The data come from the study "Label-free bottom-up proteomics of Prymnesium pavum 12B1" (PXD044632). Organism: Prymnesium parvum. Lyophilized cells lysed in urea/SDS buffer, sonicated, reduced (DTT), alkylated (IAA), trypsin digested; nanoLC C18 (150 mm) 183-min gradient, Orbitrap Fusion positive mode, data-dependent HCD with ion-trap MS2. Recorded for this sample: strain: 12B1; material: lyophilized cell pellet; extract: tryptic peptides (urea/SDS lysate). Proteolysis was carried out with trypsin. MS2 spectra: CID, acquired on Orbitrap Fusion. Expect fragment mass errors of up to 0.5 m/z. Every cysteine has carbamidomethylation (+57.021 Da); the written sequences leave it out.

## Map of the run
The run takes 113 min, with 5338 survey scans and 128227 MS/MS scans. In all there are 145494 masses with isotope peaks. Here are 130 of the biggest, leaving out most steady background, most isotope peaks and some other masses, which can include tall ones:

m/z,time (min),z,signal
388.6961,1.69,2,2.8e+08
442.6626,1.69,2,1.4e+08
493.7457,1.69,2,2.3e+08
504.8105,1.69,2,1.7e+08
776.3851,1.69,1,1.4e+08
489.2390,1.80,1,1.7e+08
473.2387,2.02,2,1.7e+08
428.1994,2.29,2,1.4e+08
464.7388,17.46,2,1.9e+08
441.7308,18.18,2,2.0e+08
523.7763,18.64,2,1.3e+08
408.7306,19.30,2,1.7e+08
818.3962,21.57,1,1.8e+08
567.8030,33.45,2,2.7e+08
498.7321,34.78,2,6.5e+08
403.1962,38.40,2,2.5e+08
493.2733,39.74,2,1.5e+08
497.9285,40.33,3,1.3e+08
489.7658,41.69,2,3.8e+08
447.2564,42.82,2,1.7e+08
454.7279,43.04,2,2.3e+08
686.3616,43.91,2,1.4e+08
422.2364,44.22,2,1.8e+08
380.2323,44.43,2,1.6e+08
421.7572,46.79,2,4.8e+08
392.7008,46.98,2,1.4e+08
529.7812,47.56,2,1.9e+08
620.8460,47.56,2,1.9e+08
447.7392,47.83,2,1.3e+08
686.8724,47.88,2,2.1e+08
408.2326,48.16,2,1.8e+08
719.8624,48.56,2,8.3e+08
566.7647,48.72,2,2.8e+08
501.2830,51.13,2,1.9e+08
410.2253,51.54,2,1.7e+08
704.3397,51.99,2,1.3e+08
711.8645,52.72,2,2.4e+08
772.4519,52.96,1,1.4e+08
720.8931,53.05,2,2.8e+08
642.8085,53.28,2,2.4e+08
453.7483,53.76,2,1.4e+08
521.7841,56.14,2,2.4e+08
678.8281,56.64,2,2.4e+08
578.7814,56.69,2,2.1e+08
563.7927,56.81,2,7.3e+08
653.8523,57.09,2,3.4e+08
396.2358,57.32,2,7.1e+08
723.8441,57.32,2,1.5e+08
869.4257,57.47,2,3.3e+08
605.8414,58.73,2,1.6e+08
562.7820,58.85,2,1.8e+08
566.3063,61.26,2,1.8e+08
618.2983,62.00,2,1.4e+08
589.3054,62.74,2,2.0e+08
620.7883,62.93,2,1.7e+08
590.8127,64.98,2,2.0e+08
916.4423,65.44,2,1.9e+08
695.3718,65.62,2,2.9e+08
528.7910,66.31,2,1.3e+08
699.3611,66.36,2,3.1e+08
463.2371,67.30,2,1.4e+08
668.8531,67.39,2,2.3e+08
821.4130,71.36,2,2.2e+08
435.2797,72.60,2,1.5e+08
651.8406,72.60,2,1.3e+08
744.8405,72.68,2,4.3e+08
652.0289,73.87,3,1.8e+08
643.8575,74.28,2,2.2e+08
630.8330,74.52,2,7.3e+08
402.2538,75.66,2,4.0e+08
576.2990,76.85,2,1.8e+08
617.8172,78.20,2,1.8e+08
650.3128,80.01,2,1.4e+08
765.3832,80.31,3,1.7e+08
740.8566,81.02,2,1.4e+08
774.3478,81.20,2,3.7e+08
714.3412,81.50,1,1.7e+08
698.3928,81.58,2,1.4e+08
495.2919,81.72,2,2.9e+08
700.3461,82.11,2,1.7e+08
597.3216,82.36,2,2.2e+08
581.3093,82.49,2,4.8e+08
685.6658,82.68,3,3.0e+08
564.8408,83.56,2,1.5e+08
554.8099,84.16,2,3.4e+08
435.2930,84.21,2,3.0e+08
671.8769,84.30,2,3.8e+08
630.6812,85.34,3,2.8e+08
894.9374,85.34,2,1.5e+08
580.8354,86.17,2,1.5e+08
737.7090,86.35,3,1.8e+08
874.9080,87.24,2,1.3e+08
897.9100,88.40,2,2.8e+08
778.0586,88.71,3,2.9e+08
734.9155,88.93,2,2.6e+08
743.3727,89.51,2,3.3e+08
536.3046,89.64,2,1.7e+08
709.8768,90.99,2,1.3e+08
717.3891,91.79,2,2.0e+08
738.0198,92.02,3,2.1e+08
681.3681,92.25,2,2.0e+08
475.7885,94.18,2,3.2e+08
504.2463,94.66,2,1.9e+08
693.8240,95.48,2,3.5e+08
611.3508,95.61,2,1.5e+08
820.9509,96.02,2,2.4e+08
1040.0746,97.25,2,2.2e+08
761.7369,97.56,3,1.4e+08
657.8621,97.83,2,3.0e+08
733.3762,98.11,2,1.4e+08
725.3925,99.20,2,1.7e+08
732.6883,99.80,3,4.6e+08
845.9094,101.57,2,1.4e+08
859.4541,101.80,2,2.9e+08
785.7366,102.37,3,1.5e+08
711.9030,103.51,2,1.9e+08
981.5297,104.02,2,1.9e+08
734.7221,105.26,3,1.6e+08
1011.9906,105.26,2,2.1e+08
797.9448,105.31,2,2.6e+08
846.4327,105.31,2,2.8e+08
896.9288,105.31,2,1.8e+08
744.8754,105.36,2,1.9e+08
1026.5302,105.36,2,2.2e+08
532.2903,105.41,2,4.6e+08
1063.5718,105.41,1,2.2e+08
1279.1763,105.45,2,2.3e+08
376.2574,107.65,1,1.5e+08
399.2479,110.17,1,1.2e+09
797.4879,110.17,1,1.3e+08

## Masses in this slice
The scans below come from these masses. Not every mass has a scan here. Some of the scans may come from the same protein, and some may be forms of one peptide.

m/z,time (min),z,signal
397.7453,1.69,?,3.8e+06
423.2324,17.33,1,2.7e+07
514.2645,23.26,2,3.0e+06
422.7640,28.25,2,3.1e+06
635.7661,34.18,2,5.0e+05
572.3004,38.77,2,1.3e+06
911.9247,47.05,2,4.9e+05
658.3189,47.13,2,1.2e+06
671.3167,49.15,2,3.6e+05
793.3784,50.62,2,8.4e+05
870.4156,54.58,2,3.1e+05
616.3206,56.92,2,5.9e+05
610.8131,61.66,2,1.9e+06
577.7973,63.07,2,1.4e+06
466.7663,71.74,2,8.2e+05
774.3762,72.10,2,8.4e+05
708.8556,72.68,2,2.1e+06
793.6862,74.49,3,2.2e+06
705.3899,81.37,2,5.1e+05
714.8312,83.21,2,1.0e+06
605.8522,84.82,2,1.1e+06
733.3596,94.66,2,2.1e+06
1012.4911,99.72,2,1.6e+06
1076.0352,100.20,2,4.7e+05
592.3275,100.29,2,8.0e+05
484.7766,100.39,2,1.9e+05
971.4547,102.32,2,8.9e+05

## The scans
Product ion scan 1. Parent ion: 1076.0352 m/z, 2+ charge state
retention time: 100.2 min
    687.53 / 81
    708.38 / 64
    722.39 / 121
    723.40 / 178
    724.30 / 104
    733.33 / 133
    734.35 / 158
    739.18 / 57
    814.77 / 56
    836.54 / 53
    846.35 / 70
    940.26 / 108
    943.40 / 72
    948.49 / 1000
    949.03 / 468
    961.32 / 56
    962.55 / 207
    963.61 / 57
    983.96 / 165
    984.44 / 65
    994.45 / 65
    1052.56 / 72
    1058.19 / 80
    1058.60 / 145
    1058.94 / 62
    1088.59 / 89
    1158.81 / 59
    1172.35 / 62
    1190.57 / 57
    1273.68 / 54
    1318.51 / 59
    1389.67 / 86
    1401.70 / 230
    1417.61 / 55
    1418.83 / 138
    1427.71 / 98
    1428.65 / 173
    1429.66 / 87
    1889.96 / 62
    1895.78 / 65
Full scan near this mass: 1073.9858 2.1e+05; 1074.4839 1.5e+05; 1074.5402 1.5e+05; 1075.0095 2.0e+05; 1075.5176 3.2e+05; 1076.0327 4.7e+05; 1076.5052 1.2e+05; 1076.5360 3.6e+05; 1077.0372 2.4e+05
Suggested sequence: ALAPPNSVEDTIQQYYVSR (0.90)
Protein: C2 domain-containing protein (AB1Y20_014132, A0AB34IHM8)
Ion assignments: 687.53 y5, 722.39 a8, 733.33 b8-NH3, 943.40 y7, 948.49 y16++, 983.96 y17++, 994.45 b10, 1190.57 b12-H2O, 1318.51 b13-H2O, 1401.70 y11, 1889.96 b17, 1895.78 y16

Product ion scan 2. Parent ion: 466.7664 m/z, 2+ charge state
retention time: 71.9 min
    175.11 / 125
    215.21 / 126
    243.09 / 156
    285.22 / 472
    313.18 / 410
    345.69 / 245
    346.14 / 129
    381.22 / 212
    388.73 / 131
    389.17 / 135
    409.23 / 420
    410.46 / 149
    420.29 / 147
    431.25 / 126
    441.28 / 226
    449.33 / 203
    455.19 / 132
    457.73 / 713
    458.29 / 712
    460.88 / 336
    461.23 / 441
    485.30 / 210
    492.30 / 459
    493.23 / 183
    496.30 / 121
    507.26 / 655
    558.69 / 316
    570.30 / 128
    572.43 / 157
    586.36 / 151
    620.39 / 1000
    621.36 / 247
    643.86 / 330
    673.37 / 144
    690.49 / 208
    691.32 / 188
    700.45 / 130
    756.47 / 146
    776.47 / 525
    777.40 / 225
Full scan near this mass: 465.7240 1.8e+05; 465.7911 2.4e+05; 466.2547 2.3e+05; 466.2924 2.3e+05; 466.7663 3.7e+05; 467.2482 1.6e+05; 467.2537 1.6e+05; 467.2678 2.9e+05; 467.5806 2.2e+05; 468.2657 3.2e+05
Suggested sequence: GVGVQGFLR (0.99)
Protein: C2 domain-containing protein (AB1Y20_014132, A0AB34IHM8)
Ion assignments: 175.11 y1, 313.18 b4, 388.73 y7++, 441.28 b5, 457.73 precursor-H2O++, 492.30 y4, 493.23 y4 iso1, 620.39 y5, 621.36 y5 iso1, 776.47 y7, 777.40 y7 iso1

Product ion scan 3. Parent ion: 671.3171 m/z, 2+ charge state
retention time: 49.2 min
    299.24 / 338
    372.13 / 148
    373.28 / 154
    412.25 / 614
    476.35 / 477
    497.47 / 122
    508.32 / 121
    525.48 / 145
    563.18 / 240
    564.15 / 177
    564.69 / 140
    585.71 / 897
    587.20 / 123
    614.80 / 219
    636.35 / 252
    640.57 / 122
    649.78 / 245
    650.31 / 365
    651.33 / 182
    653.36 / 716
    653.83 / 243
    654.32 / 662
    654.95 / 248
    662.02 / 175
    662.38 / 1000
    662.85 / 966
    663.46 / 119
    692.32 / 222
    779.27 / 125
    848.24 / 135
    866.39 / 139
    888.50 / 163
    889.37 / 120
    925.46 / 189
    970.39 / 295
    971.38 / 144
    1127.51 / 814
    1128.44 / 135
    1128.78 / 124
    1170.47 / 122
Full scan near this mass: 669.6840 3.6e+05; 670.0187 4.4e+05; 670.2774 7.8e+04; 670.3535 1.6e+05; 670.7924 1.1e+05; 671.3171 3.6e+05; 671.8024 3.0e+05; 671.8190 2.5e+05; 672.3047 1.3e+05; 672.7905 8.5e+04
Suggested sequence: ITSDFQSSPTMK (0.99)
Protein: Sugar phosphate transporter domain-containing protein (AB1Y20_021075, A0AB34JJ40)
Ion assignments: 476.35 y4, 563.18 y5, 614.80 y11++, 650.31 y6, 651.33 y6 iso1, 662.38 precursor-H2O++, 692.32 b6, 779.27 b7, 866.39 b8, 925.46 y8, 1127.51 y10, 1128.44 y10 iso1

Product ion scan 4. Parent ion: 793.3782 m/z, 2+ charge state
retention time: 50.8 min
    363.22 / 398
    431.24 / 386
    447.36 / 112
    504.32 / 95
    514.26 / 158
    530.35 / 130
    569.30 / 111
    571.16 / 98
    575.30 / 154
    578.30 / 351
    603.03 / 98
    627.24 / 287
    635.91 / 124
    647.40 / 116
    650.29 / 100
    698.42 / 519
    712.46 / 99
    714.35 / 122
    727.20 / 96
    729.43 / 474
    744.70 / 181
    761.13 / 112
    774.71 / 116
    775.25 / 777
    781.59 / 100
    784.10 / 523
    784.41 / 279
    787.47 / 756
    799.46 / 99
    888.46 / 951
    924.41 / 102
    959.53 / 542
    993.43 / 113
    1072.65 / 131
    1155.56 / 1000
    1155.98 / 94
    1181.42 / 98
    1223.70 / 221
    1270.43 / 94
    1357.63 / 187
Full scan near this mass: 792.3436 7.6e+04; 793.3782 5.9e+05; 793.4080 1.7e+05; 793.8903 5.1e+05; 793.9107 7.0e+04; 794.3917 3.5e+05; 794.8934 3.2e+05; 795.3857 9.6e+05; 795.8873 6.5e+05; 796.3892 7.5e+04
Suggested sequence: VESDPVATPDAVEEK (0.99)
Protein: Uncharacterized protein (AB1Y20_021392, A0AB34JLY6)
Ion assignments: 431.24 b4, 504.32 y4, 569.30 y11-H2O++, 575.30 y5, 578.30 y11++, 627.24 b6, 635.91 y12++, 698.42 b7, 784.10 precursor-H2O++, 787.47 y7, 799.46 b8, 888.46 y8, 959.53 y9, 993.43 b10-H2O, 1155.56 y11, 1357.63 y13

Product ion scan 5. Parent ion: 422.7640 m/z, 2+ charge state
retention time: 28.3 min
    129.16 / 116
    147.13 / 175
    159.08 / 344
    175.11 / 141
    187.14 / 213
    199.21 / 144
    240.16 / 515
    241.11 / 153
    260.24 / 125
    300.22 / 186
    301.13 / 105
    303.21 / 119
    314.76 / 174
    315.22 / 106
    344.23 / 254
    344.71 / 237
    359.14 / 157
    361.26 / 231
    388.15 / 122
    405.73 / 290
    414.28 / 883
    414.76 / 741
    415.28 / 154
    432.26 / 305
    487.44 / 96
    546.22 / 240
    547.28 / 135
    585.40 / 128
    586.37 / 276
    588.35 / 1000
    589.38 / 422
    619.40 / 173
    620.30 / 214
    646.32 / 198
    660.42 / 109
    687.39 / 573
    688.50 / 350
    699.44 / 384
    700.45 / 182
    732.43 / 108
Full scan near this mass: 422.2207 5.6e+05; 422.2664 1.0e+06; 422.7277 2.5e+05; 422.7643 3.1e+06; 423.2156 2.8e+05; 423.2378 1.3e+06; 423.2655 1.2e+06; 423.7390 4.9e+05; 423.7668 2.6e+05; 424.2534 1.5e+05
Suggested sequence: QKSAGLLK (0.85) or other (0.15)
Protein: C2 domain-containing protein (AB1Y20_014132, A0AB34IHM8)
Ion assignments: 129.16 y1-H2O, 147.13 y1, 240.16 b2-NH3, 260.24 y2, 344.23 b3, 585.40 b6, 588.35 y6, 589.38 y6 iso1

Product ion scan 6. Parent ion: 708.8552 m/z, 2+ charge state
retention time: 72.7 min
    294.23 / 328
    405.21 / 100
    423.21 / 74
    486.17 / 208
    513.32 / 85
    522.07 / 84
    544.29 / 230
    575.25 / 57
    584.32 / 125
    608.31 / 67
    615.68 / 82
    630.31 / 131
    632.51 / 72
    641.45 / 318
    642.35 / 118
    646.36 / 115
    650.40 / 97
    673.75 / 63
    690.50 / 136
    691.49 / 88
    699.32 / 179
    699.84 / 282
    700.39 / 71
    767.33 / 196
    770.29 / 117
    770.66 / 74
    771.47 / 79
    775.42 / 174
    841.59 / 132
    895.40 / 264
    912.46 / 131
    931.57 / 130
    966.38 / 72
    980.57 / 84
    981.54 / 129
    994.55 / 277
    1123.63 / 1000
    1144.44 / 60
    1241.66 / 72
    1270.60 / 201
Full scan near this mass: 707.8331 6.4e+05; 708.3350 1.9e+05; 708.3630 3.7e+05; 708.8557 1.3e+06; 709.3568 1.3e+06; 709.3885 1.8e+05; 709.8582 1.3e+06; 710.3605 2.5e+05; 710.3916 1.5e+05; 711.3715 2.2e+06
Suggested sequence: IDFQAAEGPQAIR as its M+1 isotope (0.75) or IDFQ(+0.98)AAEGPQAIR (0.15)
Protein: C2 domain-containing protein (AB1Y20_014132, A0AB34IHM8)
Ion assignments (first sequence): 486.17 b4-H2O, 575.25 b5, 584.32 y5, 641.45 y6, 642.35 y6 iso1, 646.36 b6, 699.32 precursor-H2O++, 770.29 y7, 775.42 b7, 841.59 y8, 912.46 y9 or b9-NH3, 1241.66 b12

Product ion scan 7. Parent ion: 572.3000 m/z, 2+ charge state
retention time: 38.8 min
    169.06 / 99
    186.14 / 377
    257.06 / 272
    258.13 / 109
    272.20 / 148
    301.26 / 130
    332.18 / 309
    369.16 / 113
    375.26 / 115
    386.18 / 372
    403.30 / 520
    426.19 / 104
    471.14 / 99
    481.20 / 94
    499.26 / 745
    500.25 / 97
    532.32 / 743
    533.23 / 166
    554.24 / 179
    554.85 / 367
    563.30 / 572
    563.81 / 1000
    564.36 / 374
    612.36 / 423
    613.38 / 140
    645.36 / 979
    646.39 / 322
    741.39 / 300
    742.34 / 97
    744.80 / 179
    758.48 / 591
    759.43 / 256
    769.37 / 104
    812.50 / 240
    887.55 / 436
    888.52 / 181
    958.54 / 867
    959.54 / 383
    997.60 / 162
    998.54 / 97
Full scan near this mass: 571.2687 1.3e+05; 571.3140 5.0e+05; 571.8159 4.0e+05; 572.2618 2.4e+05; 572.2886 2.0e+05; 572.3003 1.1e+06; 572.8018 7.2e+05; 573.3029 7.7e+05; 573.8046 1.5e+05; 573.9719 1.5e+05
Suggested sequence: GQAEILEAGQK (0.99)
Protein: Uncharacterized protein (AB1Y20_021392, A0AB34JLY6)
Ion assignments: 169.06 b2-NH3, 186.14 b2, 257.06 b3, 332.18 y3, 369.16 b4-NH3, 386.18 b4, 403.30 y4, 481.20 b5-H2O, 499.26 b5, 500.25 b5 iso1, 532.32 y5, 533.23 y5 iso1, 563.30 precursor-H2O++, 612.36 b6, 613.38 b6 iso1, 645.36 y6, 646.39 y6 iso1, 741.39 b7, 742.34 b7 iso1, 758.48 y7, 759.43 y7 iso1, 812.50 b8, 887.55 y8, 888.52 y8 iso1, 958.54 y9, 959.54 y9 iso1, 997.60 b10, 998.54 b10 iso1

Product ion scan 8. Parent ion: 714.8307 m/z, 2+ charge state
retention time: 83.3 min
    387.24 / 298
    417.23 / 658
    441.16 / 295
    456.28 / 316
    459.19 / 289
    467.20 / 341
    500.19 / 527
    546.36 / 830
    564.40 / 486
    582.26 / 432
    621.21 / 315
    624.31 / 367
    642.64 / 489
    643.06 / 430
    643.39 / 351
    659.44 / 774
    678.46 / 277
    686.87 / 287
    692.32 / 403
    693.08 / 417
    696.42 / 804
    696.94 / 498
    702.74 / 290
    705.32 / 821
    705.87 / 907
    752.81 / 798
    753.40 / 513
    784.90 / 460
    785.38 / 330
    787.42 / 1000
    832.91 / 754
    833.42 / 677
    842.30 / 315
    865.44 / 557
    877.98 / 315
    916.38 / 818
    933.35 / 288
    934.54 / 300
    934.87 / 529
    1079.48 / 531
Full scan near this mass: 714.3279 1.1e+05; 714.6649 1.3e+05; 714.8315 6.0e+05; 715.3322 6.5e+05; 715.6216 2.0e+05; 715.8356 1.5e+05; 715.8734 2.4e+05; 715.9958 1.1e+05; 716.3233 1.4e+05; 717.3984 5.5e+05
Suggested sequence: EGYYEQLEEIR (0.99)
Protein: C2 domain-containing protein (AB1Y20_014132, A0AB34IHM8)
Ion assignments: 417.23 y3, 459.19 y7++, 546.36 y4, 659.44 y5, 705.87 precursor-H2O++, 787.42 y6, 916.38 y7, 1079.48 y8

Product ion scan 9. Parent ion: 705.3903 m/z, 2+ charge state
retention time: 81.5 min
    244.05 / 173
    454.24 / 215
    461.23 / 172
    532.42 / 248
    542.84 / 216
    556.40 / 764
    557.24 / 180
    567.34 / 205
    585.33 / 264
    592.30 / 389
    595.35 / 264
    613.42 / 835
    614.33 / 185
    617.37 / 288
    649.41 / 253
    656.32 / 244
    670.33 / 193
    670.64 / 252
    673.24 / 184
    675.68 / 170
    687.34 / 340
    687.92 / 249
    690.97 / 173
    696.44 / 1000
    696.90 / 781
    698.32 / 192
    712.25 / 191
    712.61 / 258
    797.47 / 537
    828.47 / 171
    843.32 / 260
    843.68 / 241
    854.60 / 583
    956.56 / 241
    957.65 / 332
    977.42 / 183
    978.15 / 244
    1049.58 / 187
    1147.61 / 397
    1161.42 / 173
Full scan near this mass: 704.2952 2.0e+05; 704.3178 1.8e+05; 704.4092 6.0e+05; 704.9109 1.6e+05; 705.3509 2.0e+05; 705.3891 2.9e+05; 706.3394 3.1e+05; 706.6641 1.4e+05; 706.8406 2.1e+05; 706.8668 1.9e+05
Suggested sequence: LPSGVLMVGPPGTGK (0.90)
Protein: AAA+ ATPase domain-containing protein (AB1Y20_001572, A0AB34KBR5)
Ion assignments: 454.24 b5, 556.40 y6, 557.24 y6 iso1, 567.34 b6, 595.35 y7-H2O, 613.42 y7, 614.33 y7 iso1, 696.44 precursor-H2O++, 698.32 b7, 712.61 y8, 797.47 b8, 843.32 y9, 854.60 b9, 956.56 y10

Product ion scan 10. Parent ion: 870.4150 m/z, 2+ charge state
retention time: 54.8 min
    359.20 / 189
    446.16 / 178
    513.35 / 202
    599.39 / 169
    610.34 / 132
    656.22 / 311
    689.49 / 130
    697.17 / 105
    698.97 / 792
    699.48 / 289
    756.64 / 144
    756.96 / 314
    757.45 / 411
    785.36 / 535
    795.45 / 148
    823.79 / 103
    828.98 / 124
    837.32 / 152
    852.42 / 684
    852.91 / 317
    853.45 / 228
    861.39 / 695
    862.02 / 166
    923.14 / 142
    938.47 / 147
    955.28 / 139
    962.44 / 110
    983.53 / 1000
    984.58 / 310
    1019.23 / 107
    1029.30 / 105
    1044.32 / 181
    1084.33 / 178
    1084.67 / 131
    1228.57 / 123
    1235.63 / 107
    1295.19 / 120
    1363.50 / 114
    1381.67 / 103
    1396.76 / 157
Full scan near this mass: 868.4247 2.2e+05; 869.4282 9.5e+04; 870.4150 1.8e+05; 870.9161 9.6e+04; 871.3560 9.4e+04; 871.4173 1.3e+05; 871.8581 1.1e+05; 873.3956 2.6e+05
Suggested sequence: VEDPSQTPTPELSPDK (0.90)
Protein: Myb-like domain-containing protein (AB1Y20_010126, A0AB34K3K3)
Ion assignments: 359.20 y3, 446.16 y4, 656.22 b6, 698.97 y13++, 756.64 y14++, 757.45 b7, 785.36 y7, 837.32 b8-NH3, 861.39 precursor-H2O++, 938.47 b9-NH3, 955.28 b9, 983.53 y9, 984.58 y9 iso1, 1084.33 y10, 1363.50 b13-H2O, 1381.67 b13, 1396.76 y13

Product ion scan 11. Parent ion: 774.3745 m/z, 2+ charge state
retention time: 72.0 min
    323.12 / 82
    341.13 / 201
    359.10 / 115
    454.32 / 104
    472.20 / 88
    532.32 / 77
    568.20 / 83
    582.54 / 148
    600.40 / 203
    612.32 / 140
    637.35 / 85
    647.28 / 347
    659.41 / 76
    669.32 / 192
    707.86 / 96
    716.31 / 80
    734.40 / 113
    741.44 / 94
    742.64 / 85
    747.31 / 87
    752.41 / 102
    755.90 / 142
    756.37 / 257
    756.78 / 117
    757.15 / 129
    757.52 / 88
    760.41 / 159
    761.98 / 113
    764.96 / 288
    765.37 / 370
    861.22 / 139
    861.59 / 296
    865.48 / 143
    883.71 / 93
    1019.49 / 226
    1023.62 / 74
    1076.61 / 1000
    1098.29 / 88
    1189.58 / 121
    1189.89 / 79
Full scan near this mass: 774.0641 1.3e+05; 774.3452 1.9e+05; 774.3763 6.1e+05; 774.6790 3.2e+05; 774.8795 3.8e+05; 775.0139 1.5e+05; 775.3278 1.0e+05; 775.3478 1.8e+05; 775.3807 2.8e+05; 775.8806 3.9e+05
Suggested sequence: ETQIGGTTIDLEDR (0.99)
Protein: C2 domain-containing protein (AB1Y20_014132, A0AB34IHM8)
Ion assignments: 341.13 b3-H2O, 359.10 b3, 454.32 b4-H2O, 472.20 b4, 532.32 y4, 568.20 b6-H2O, 647.28 y5, 669.32 b7-H2O, 760.41 y6, 765.37 precursor-H2O++, 1019.49 y9, 1076.61 y10, 1189.58 y11

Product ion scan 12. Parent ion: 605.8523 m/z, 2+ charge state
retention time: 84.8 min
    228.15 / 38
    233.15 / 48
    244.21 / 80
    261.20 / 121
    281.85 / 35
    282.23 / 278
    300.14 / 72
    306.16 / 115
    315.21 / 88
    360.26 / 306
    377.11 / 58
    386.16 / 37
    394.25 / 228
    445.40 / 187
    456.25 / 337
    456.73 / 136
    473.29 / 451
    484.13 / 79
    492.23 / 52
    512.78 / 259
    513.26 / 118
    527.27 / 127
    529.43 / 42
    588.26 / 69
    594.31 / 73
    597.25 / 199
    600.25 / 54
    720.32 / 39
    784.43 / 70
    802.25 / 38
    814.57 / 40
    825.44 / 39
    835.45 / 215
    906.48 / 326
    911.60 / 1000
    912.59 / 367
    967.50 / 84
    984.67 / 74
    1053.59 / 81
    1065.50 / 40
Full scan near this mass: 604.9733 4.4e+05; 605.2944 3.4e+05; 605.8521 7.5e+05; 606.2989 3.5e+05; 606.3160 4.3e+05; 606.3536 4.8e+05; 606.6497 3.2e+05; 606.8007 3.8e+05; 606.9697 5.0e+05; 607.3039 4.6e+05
Suggested sequence: VSLPGDLTLAPK (0.99)
Protein: C2 domain-containing protein (AB1Y20_014132, A0AB34IHM8)
Ion assignments: 244.21 y2, 282.23 b3-H2O, 300.14 b3, 315.21 y3, 456.25 y9++, 512.78 y10++, 529.43 y5, 814.57 y8, 911.60 y9, 912.59 y9 iso1, 967.50 b10

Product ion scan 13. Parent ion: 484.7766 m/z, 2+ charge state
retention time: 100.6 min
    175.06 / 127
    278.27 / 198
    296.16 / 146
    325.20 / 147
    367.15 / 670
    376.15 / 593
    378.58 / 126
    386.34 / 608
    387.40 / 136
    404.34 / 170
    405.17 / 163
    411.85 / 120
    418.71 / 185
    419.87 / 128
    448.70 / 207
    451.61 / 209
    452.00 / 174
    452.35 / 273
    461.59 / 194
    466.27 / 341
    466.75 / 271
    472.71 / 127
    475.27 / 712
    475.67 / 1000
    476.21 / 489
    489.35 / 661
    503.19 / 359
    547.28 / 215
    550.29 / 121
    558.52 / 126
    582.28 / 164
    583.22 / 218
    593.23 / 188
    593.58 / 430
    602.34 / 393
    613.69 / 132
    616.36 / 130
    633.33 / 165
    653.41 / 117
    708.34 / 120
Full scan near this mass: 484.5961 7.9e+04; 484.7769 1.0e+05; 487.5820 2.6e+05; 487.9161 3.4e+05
Suggested sequence: (-17.03)-QIAALLSNR (0.98)
Protein: Myb-like domain-containing protein (AB1Y20_010126, A0AB34K3K3)
Ion assignments: 175.06 y1, 278.27 b3-H2O, 296.16 b3, 367.15 b4, 376.15 y3, 475.67 precursor-H2O++, 489.35 y4, 593.58 b6, 602.34 y5

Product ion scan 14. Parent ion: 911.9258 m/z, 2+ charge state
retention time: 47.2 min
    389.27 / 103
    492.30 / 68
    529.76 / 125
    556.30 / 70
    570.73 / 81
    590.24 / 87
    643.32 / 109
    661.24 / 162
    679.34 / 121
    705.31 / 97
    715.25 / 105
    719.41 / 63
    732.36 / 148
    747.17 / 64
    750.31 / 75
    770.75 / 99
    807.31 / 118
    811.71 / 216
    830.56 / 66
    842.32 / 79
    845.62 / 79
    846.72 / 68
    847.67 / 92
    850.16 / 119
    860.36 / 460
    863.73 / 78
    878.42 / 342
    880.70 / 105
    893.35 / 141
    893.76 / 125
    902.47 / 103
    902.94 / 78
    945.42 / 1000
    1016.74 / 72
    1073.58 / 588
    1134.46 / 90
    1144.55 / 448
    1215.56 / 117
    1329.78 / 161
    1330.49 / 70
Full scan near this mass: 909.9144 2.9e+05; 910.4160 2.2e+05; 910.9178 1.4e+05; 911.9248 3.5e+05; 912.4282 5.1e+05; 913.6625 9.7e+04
Suggested sequence: YTTGAGGAAGAPEGDSATLR (0.90)
Protein: Myosin motor domain-containing protein (AB1Y20_003408, A0AB34JDH3)
Ion assignments: 389.27 y3, 590.24 b7-H2O, 661.24 b8-H2O, 679.34 b8, 719.41 y7, 732.36 b9-H2O, 750.31 b9, 807.31 b10, 860.36 b11-H2O, 878.42 b11, 902.94 precursor-H2O++, 945.42 y9, 1073.58 y11, 1144.55 y12, 1215.56 y13, 1329.78 y15

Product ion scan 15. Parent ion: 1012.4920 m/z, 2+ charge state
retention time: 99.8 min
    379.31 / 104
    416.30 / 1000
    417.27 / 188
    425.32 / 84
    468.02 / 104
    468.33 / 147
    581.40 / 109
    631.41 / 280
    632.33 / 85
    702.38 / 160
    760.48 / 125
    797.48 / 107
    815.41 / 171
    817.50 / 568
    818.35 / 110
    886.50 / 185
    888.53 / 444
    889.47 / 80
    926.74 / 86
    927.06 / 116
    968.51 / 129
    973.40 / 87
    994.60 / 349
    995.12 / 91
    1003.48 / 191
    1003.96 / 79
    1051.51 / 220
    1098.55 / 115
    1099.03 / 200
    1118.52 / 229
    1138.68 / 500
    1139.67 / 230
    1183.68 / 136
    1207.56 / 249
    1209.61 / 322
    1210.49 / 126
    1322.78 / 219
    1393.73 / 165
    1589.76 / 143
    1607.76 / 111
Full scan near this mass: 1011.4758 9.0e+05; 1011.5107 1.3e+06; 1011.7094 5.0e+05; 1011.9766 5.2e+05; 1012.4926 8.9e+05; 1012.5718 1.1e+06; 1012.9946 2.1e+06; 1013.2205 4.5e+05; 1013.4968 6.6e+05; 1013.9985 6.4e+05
Suggested sequence: ASTEEAILASYAGETLNQR (0.99)
Protein: Transmembrane protein (AB1Y20_007545, A0AB34IV65)
Ion assignments: 417.27 y3, 631.41 y5, 632.33 y5 iso1, 702.38 b7, 760.48 y6, 797.48 b8-H2O, 815.41 b8, 817.50 y7, 818.35 y7 iso1, 886.50 b9, 888.53 y8, 889.47 y8 iso1, 973.40 b10, 1003.48 precursor-H2O++, 1051.51 y9, 1118.52 b11-H2O, 1138.68 y10, 1139.67 y10 iso1, 1207.56 b12, 1209.61 y11, 1210.49 y11 iso1, 1322.78 y12, 1393.73 b14, 1589.76 b16-H2O, 1607.76 b16

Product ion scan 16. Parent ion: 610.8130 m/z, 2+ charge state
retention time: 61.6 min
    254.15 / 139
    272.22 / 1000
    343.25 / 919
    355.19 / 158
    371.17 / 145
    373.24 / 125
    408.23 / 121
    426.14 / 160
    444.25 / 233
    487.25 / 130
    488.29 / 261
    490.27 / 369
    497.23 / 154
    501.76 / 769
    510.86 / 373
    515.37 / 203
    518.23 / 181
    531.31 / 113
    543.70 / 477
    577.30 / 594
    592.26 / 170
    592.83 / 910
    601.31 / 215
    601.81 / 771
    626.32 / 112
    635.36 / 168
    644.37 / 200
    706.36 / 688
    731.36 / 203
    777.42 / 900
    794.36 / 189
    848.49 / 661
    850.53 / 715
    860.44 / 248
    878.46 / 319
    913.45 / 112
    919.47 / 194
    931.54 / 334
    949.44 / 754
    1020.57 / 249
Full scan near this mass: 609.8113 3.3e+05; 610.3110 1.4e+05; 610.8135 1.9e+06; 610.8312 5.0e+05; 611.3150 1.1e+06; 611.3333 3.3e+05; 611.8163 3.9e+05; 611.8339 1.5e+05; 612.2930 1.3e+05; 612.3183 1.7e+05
Suggested sequence: LSTAAAESFAPR (0.99)
Protein: PH domain-containing protein (AB1Y20_013523, A0AB34II38)
Ion assignments: 254.15 y2-H2O, 272.22 y2, 343.25 y3, 355.19 b4-H2O, 373.24 b4, 444.25 b5, 490.27 y4, 497.23 b6-H2O, 510.86 y10++, 515.37 b6, 577.30 y5, 601.81 precursor-H2O++, 626.32 b7-H2O, 644.37 b7, 706.36 y6, 731.36 b8, 777.42 y7, 848.49 y8, 860.44 b9-H2O, 878.46 b9, 919.47 y9, 949.44 b10, 1020.57 y10

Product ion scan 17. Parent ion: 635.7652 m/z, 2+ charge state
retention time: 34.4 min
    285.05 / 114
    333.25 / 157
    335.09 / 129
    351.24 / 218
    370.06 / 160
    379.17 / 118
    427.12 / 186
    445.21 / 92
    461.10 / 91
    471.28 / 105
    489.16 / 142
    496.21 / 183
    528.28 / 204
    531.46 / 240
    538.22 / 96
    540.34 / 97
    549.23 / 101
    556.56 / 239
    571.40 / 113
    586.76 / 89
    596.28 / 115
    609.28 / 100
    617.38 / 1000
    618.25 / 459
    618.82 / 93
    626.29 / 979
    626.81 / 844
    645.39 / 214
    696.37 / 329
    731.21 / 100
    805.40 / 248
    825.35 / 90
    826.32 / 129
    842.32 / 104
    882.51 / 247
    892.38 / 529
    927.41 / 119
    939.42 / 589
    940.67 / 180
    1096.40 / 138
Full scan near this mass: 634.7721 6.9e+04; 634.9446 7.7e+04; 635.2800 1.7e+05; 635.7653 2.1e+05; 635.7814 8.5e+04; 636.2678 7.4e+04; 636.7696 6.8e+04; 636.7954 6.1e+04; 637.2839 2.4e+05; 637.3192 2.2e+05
Suggested sequence: SAGYSCNPVCR (0.99)
Protein: C2 domain-containing protein (AB1Y20_014132, A0AB34IHM8)
Ion assignments: 335.09 y2, 351.24 a4, 379.17 b4, 528.28 y8++, 626.29 b6, 626.81 precursor-H2O++, 645.39 y5, 805.40 y6, 892.38 y7, 1096.40 b10

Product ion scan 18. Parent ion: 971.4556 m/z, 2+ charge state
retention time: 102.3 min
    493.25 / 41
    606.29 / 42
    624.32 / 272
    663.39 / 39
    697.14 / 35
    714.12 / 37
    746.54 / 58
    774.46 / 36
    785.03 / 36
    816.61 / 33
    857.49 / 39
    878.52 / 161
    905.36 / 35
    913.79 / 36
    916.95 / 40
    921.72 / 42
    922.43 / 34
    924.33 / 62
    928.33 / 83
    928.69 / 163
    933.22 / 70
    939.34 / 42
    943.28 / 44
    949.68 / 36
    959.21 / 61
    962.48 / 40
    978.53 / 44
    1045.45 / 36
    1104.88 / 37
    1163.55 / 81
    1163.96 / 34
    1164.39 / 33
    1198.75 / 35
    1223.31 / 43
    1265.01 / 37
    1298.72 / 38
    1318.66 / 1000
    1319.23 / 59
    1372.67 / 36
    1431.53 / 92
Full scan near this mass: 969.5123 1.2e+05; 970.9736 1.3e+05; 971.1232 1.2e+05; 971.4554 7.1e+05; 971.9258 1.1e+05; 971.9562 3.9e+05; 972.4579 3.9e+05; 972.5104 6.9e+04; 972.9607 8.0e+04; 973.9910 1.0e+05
Suggested sequence: DAPNLLPGADWGDTCIAR (0.90)
Protein: C2 domain-containing protein (AB1Y20_014132, A0AB34IHM8)
Ion assignments: 493.25 b5-H2O, 606.29 b6-H2O, 624.32 b6, 774.46 y7-H2O, 878.52 y16++, 962.48 precursor-H2O++, 978.53 y8, 1318.66 y12, 1431.53 y13

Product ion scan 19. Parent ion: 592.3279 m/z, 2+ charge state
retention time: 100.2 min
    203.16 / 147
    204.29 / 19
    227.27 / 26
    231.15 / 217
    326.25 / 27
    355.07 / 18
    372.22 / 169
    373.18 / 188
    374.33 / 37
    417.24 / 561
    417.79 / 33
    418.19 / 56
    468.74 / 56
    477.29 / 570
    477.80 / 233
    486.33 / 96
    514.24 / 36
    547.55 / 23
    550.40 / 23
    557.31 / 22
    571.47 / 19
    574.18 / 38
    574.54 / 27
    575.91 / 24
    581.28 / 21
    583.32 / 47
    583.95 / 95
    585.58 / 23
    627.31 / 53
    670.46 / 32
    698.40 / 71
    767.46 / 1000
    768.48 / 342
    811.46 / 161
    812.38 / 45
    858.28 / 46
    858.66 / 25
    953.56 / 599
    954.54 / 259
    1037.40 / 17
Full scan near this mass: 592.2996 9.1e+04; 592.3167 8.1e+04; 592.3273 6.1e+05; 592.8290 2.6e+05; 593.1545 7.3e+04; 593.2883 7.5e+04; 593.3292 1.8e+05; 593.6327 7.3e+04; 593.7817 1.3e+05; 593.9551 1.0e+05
Suggested sequence: MVWPIALPEK (0.99)
Protein: C2 domain-containing protein (AB1Y20_014132, A0AB34IHM8)
Ion assignments: 203.16 a2, 231.15 b2, 373.18 y3, 374.33 y3 iso1, 417.24 b3, 477.29 y8++, 486.33 y4, 514.24 b4, 557.31 y5, 583.32 precursor-H2O++, 627.31 b5, 670.46 y6, 698.40 b6, 767.46 y7, 768.48 y7 iso1, 811.46 b7, 812.38 b7 iso1, 953.56 y8, 954.54 y8 iso1

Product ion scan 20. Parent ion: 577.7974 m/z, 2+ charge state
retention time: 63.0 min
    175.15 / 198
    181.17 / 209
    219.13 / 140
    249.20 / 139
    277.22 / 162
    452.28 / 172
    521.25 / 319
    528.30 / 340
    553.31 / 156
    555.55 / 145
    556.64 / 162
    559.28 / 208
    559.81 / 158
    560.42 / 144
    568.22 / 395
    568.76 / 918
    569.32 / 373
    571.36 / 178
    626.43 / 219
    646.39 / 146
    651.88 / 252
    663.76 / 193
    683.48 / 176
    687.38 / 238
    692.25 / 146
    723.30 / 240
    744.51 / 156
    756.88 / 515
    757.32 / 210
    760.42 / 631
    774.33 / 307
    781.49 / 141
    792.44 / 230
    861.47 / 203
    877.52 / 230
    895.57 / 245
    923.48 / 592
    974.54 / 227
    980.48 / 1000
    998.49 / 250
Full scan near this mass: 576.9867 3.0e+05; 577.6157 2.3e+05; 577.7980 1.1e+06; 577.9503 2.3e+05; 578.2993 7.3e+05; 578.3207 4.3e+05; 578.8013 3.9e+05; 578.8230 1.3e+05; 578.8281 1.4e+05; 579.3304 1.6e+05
Suggested sequence: unidentified

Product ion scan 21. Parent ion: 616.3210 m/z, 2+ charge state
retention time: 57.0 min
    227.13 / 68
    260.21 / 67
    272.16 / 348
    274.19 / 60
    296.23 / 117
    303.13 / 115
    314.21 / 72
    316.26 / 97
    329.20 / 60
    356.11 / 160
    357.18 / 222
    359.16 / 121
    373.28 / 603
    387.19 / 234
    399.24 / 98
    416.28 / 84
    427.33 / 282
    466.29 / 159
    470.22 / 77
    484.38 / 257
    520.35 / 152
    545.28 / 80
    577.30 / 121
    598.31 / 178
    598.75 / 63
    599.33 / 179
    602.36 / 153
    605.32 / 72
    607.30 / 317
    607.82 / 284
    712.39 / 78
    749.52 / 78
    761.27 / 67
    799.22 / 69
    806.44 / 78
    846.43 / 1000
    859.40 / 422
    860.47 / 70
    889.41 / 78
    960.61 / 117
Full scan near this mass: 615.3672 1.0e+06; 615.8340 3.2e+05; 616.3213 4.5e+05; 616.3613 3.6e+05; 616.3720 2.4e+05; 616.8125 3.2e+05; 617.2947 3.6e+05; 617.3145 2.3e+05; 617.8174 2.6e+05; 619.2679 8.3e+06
Suggested sequence: AAAEQQLFTPR (0.99)
Protein: Myosin motor domain-containing protein (AB1Y20_003408, A0AB34JDH3)
Ion assignments: 272.16 y2, 373.28 y3, 520.35 y4, 545.28 y9++, 599.33 b6, 607.30 precursor-H2O++, 712.39 b7, 859.40 b8, 860.47 b8 iso1, 889.41 y7, 960.61 b9

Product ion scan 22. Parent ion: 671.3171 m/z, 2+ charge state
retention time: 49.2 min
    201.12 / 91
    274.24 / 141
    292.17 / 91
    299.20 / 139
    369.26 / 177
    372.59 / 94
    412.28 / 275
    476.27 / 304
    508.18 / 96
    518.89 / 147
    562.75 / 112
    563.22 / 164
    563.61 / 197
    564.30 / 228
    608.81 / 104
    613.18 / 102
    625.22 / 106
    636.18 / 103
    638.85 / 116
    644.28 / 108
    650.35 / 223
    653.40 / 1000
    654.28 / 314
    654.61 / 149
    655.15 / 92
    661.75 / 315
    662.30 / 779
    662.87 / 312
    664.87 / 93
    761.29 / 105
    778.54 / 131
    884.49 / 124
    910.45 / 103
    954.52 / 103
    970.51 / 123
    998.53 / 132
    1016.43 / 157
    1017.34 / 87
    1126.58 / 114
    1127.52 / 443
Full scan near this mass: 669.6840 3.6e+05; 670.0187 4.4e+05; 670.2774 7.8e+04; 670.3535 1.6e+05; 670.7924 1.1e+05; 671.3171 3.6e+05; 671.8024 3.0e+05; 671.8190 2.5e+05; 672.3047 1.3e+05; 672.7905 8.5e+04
The same precursor as scan 3 and at about the same time. The peaks in common include that scan's y4, y5, y6 and y10.
Suggested sequence: ITSDFQSSPTMK (0.90)
Protein: Sugar phosphate transporter domain-containing protein (AB1Y20_021075, A0AB34JJ40)
Ion assignments: 274.24 a3, 476.27 y4, 563.22 y5, 564.30 b5, 650.35 y6, 662.30 precursor-H2O++, 761.29 b7-H2O or y7-NH3, 778.54 y7, 1127.52 y10

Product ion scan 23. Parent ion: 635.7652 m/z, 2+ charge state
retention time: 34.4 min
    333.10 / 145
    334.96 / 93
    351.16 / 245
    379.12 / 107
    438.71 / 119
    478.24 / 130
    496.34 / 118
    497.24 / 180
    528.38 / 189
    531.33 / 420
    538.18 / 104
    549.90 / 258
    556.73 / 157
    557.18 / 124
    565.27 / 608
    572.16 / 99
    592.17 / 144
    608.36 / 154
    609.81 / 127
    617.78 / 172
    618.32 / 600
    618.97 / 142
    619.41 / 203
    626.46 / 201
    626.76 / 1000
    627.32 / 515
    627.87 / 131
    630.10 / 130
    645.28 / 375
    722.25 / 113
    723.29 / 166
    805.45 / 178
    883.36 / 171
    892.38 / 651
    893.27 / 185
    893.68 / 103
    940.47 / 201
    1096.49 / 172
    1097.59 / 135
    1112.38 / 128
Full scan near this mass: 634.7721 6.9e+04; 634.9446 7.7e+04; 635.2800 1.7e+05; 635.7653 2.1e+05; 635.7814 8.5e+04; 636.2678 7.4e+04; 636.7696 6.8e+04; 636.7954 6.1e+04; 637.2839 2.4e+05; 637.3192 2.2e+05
The same precursor as scan 17 and at about the same time. Recurring here: that scan's b4, b10, y5, y6, y7 and y8++.
Suggested sequence: SAGYSCNPVCR (0.99)
Protein: C2 domain-containing protein (AB1Y20_014132, A0AB34IHM8)
Ion assignments: 351.16 a4, 379.12 b4, 528.38 y8++, 531.33 y4, 556.73 y9++, 608.36 b6-H2O, 626.76 precursor-H2O++, 645.28 y5, 722.25 b7-H2O, 723.29 b7-NH3, 805.45 y6, 892.38 y7, 893.27 y7 iso1, 1096.49 b10, 1097.59 b10 iso1, 1112.38 y9

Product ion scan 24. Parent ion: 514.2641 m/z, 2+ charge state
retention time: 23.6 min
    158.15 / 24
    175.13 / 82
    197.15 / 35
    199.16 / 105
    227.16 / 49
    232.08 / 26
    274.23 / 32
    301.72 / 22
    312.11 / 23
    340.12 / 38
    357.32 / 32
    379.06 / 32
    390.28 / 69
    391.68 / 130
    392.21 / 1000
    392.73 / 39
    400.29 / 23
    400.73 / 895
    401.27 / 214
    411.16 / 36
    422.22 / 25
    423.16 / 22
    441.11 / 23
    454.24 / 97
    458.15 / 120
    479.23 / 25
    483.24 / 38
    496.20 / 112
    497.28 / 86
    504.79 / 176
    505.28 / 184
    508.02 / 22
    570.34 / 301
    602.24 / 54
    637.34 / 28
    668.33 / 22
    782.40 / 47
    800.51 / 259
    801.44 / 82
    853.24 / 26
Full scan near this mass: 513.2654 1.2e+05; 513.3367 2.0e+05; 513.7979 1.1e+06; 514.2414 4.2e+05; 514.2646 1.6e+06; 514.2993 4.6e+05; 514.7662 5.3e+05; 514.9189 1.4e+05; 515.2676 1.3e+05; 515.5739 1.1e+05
Suggested sequence: unidentified

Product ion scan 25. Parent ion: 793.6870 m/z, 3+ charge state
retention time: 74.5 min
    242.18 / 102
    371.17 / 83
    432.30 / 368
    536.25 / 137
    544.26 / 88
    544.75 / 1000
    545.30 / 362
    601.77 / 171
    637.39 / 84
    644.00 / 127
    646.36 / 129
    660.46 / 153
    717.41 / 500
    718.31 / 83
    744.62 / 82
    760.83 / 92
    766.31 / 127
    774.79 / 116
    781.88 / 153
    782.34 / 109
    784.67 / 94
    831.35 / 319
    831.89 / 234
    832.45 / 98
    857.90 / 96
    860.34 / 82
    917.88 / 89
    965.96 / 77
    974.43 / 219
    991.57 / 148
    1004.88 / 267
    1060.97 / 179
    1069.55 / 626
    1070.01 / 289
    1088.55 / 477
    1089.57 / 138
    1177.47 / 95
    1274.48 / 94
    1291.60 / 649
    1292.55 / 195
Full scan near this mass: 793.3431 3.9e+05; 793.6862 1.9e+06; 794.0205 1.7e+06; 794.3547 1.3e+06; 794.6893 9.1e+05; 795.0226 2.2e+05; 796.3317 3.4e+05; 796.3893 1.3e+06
Suggested sequence: IQEFFGHASCNPCNGDISVAR (0.99)
Protein: (S)-ureidoglycine aminohydrolase cupin domain-containing protein (AB1Y20_003278, A0AB34JED3)
Ion assignments: 242.18 b2, 371.17 b3, 432.30 y4, 536.25 y10-NH3++ or y10-H2O++, 544.75 y10++, 545.30 y5, 601.77 y11++, 637.39 a5 or b11-H2O++, 646.36 b11++, 660.46 y6, 717.41 y7, 718.31 y7 iso1, 760.83 y14++, 766.31 b13-NH3++ or b13-H2O++, 774.79 b13++, 831.35 y8, 831.89 b14++, 857.90 y16++, 860.34 b15++, 917.88 b16++, 974.43 b17++, 991.57 y9, 1004.88 y18++, 1069.55 y19++, 1088.55 y10, 1089.57 y10 iso1, 1177.47 b10, 1291.60 b11, 1292.55 b11 iso1

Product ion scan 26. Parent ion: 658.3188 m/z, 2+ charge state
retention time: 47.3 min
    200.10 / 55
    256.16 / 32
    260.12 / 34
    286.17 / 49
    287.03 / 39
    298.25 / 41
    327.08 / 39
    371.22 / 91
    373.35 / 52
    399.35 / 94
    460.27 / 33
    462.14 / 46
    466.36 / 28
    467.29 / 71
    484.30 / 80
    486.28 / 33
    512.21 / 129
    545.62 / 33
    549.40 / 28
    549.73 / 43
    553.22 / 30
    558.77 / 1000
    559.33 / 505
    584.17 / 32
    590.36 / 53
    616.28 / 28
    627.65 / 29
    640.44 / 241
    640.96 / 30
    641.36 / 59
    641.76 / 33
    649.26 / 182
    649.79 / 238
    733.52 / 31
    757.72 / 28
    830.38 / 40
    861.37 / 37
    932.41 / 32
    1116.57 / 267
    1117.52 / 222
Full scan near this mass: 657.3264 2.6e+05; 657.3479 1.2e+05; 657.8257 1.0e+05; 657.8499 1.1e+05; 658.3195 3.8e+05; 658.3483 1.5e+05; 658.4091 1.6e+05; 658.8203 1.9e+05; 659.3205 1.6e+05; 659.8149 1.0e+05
Suggested sequence: AQPGTEAAQWTR (0.90)
Protein: Uncharacterized protein (AB1Y20_021392, A0AB34JLY6)
Ion assignments: 200.10 b2, 462.14 y3, 558.77 y10++, 584.17 b6, 590.36 y4, 649.26 precursor-H2O++, 861.37 y7, 1116.57 y10, 1117.52 y10 iso1

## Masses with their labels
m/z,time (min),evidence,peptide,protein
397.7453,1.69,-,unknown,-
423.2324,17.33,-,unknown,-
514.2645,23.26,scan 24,unknown,-
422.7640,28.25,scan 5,QKSAGLLK,C2 domain-containing protein (A0AB34IHM8)
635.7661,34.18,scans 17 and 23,SAGYSCNPVCR,C2 domain-containing protein (A0AB34IHM8)
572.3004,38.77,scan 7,GQAEILEAGQK,Uncharacterized protein (A0AB34JLY6)
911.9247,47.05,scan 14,YTTGAGGAAGAPEGDSATLR,Myosin motor domain-containing protein (A0AB34JDH3)
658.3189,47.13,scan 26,AQPGTEAAQWTR,Uncharacterized protein (A0AB34JLY6)
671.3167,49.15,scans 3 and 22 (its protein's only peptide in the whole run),ITSDFQSSPTMK,Sugar phosphate transporter domain-containing protein (A0AB34JJ40) (rests on one peptide)
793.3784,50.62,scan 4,VESDPVATPDAVEEK,Uncharacterized protein (A0AB34JLY6)
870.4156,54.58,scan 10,VEDPSQTPTPELSPDK,Myb-like domain-containing protein (A0AB34K3K3)
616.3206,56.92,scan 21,AAAEQQLFTPR,Myosin motor domain-containing protein (A0AB34JDH3)
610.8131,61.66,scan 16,LSTAAAESFAPR,PH domain-containing protein (A0AB34II38)
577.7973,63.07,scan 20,unknown,-
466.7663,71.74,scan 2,GVGVQGFLR,C2 domain-containing protein (A0AB34IHM8)
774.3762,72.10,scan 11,ETQIGGTTIDLEDR,C2 domain-containing protein (A0AB34IHM8)
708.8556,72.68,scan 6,IDFQAAEGPQAIR as its M+1 isotope (uncertain),C2 domain-containing protein (A0AB34IHM8)
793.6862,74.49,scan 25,IQEFFGHASCNPCNGDISVAR,(S)-ureidoglycine aminohydrolase cupin domain-containing protein (A0AB34JED3)
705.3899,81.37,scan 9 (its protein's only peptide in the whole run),LPSGVLMVGPPGTGK,AAA+ ATPase domain-containing protein (A0AB34KBR5) (rests on one peptide)
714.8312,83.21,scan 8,EGYYEQLEEIR,C2 domain-containing protein (A0AB34IHM8)
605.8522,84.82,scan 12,VSLPGDLTLAPK,C2 domain-containing protein (A0AB34IHM8)
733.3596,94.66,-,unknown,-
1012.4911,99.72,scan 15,ASTEEAILASYAGETLNQR,Transmembrane protein (A0AB34IV65)
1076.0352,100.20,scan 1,ALAPPNSVEDTIQQYYVSR,C2 domain-containing protein (A0AB34IHM8)
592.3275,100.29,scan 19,MVWPIALPEK,C2 domain-containing protein (A0AB34IHM8)
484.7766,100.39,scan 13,(-17.03)-QIAALLSNR,Myb-like domain-containing protein (A0AB34K3K3)
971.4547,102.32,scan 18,DAPNLLPGADWGDTCIAR,C2 domain-containing protein (A0AB34IHM8)

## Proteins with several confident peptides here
- Scans 1, 2, 5, 6, 8, 11, 12, 17, 18, 19 and 23: 10 peptides of C2 domain-containing protein (AB1Y20_014132, A0AB34IHM8). These scans cover residues 24-47, 130-138, 398-408, 560-571, 591-627, 986-993, 1105-1118 and 1241-1250 of its 1393 residues.
- Scans 4, 7 and 26: 3 peptides of Uncharacterized protein (AB1Y20_021392, A0AB34JLY6). These scans cover residues 160-174, 393-404 and 464-474 of its 769 residues.
- Scans 10 and 13: 2 peptides of Myb-like domain-containing protein (AB1Y20_010126, A0AB34K3K3). These scans cover residues 66-81 and 258-266 of its 441 residues.
- Scans 14 and 21: 2 peptides of Myosin motor domain-containing protein (AB1Y20_003408, A0AB34JDH3). These scans cover residues 223-242 and 1027-1037 of its 1392 residues.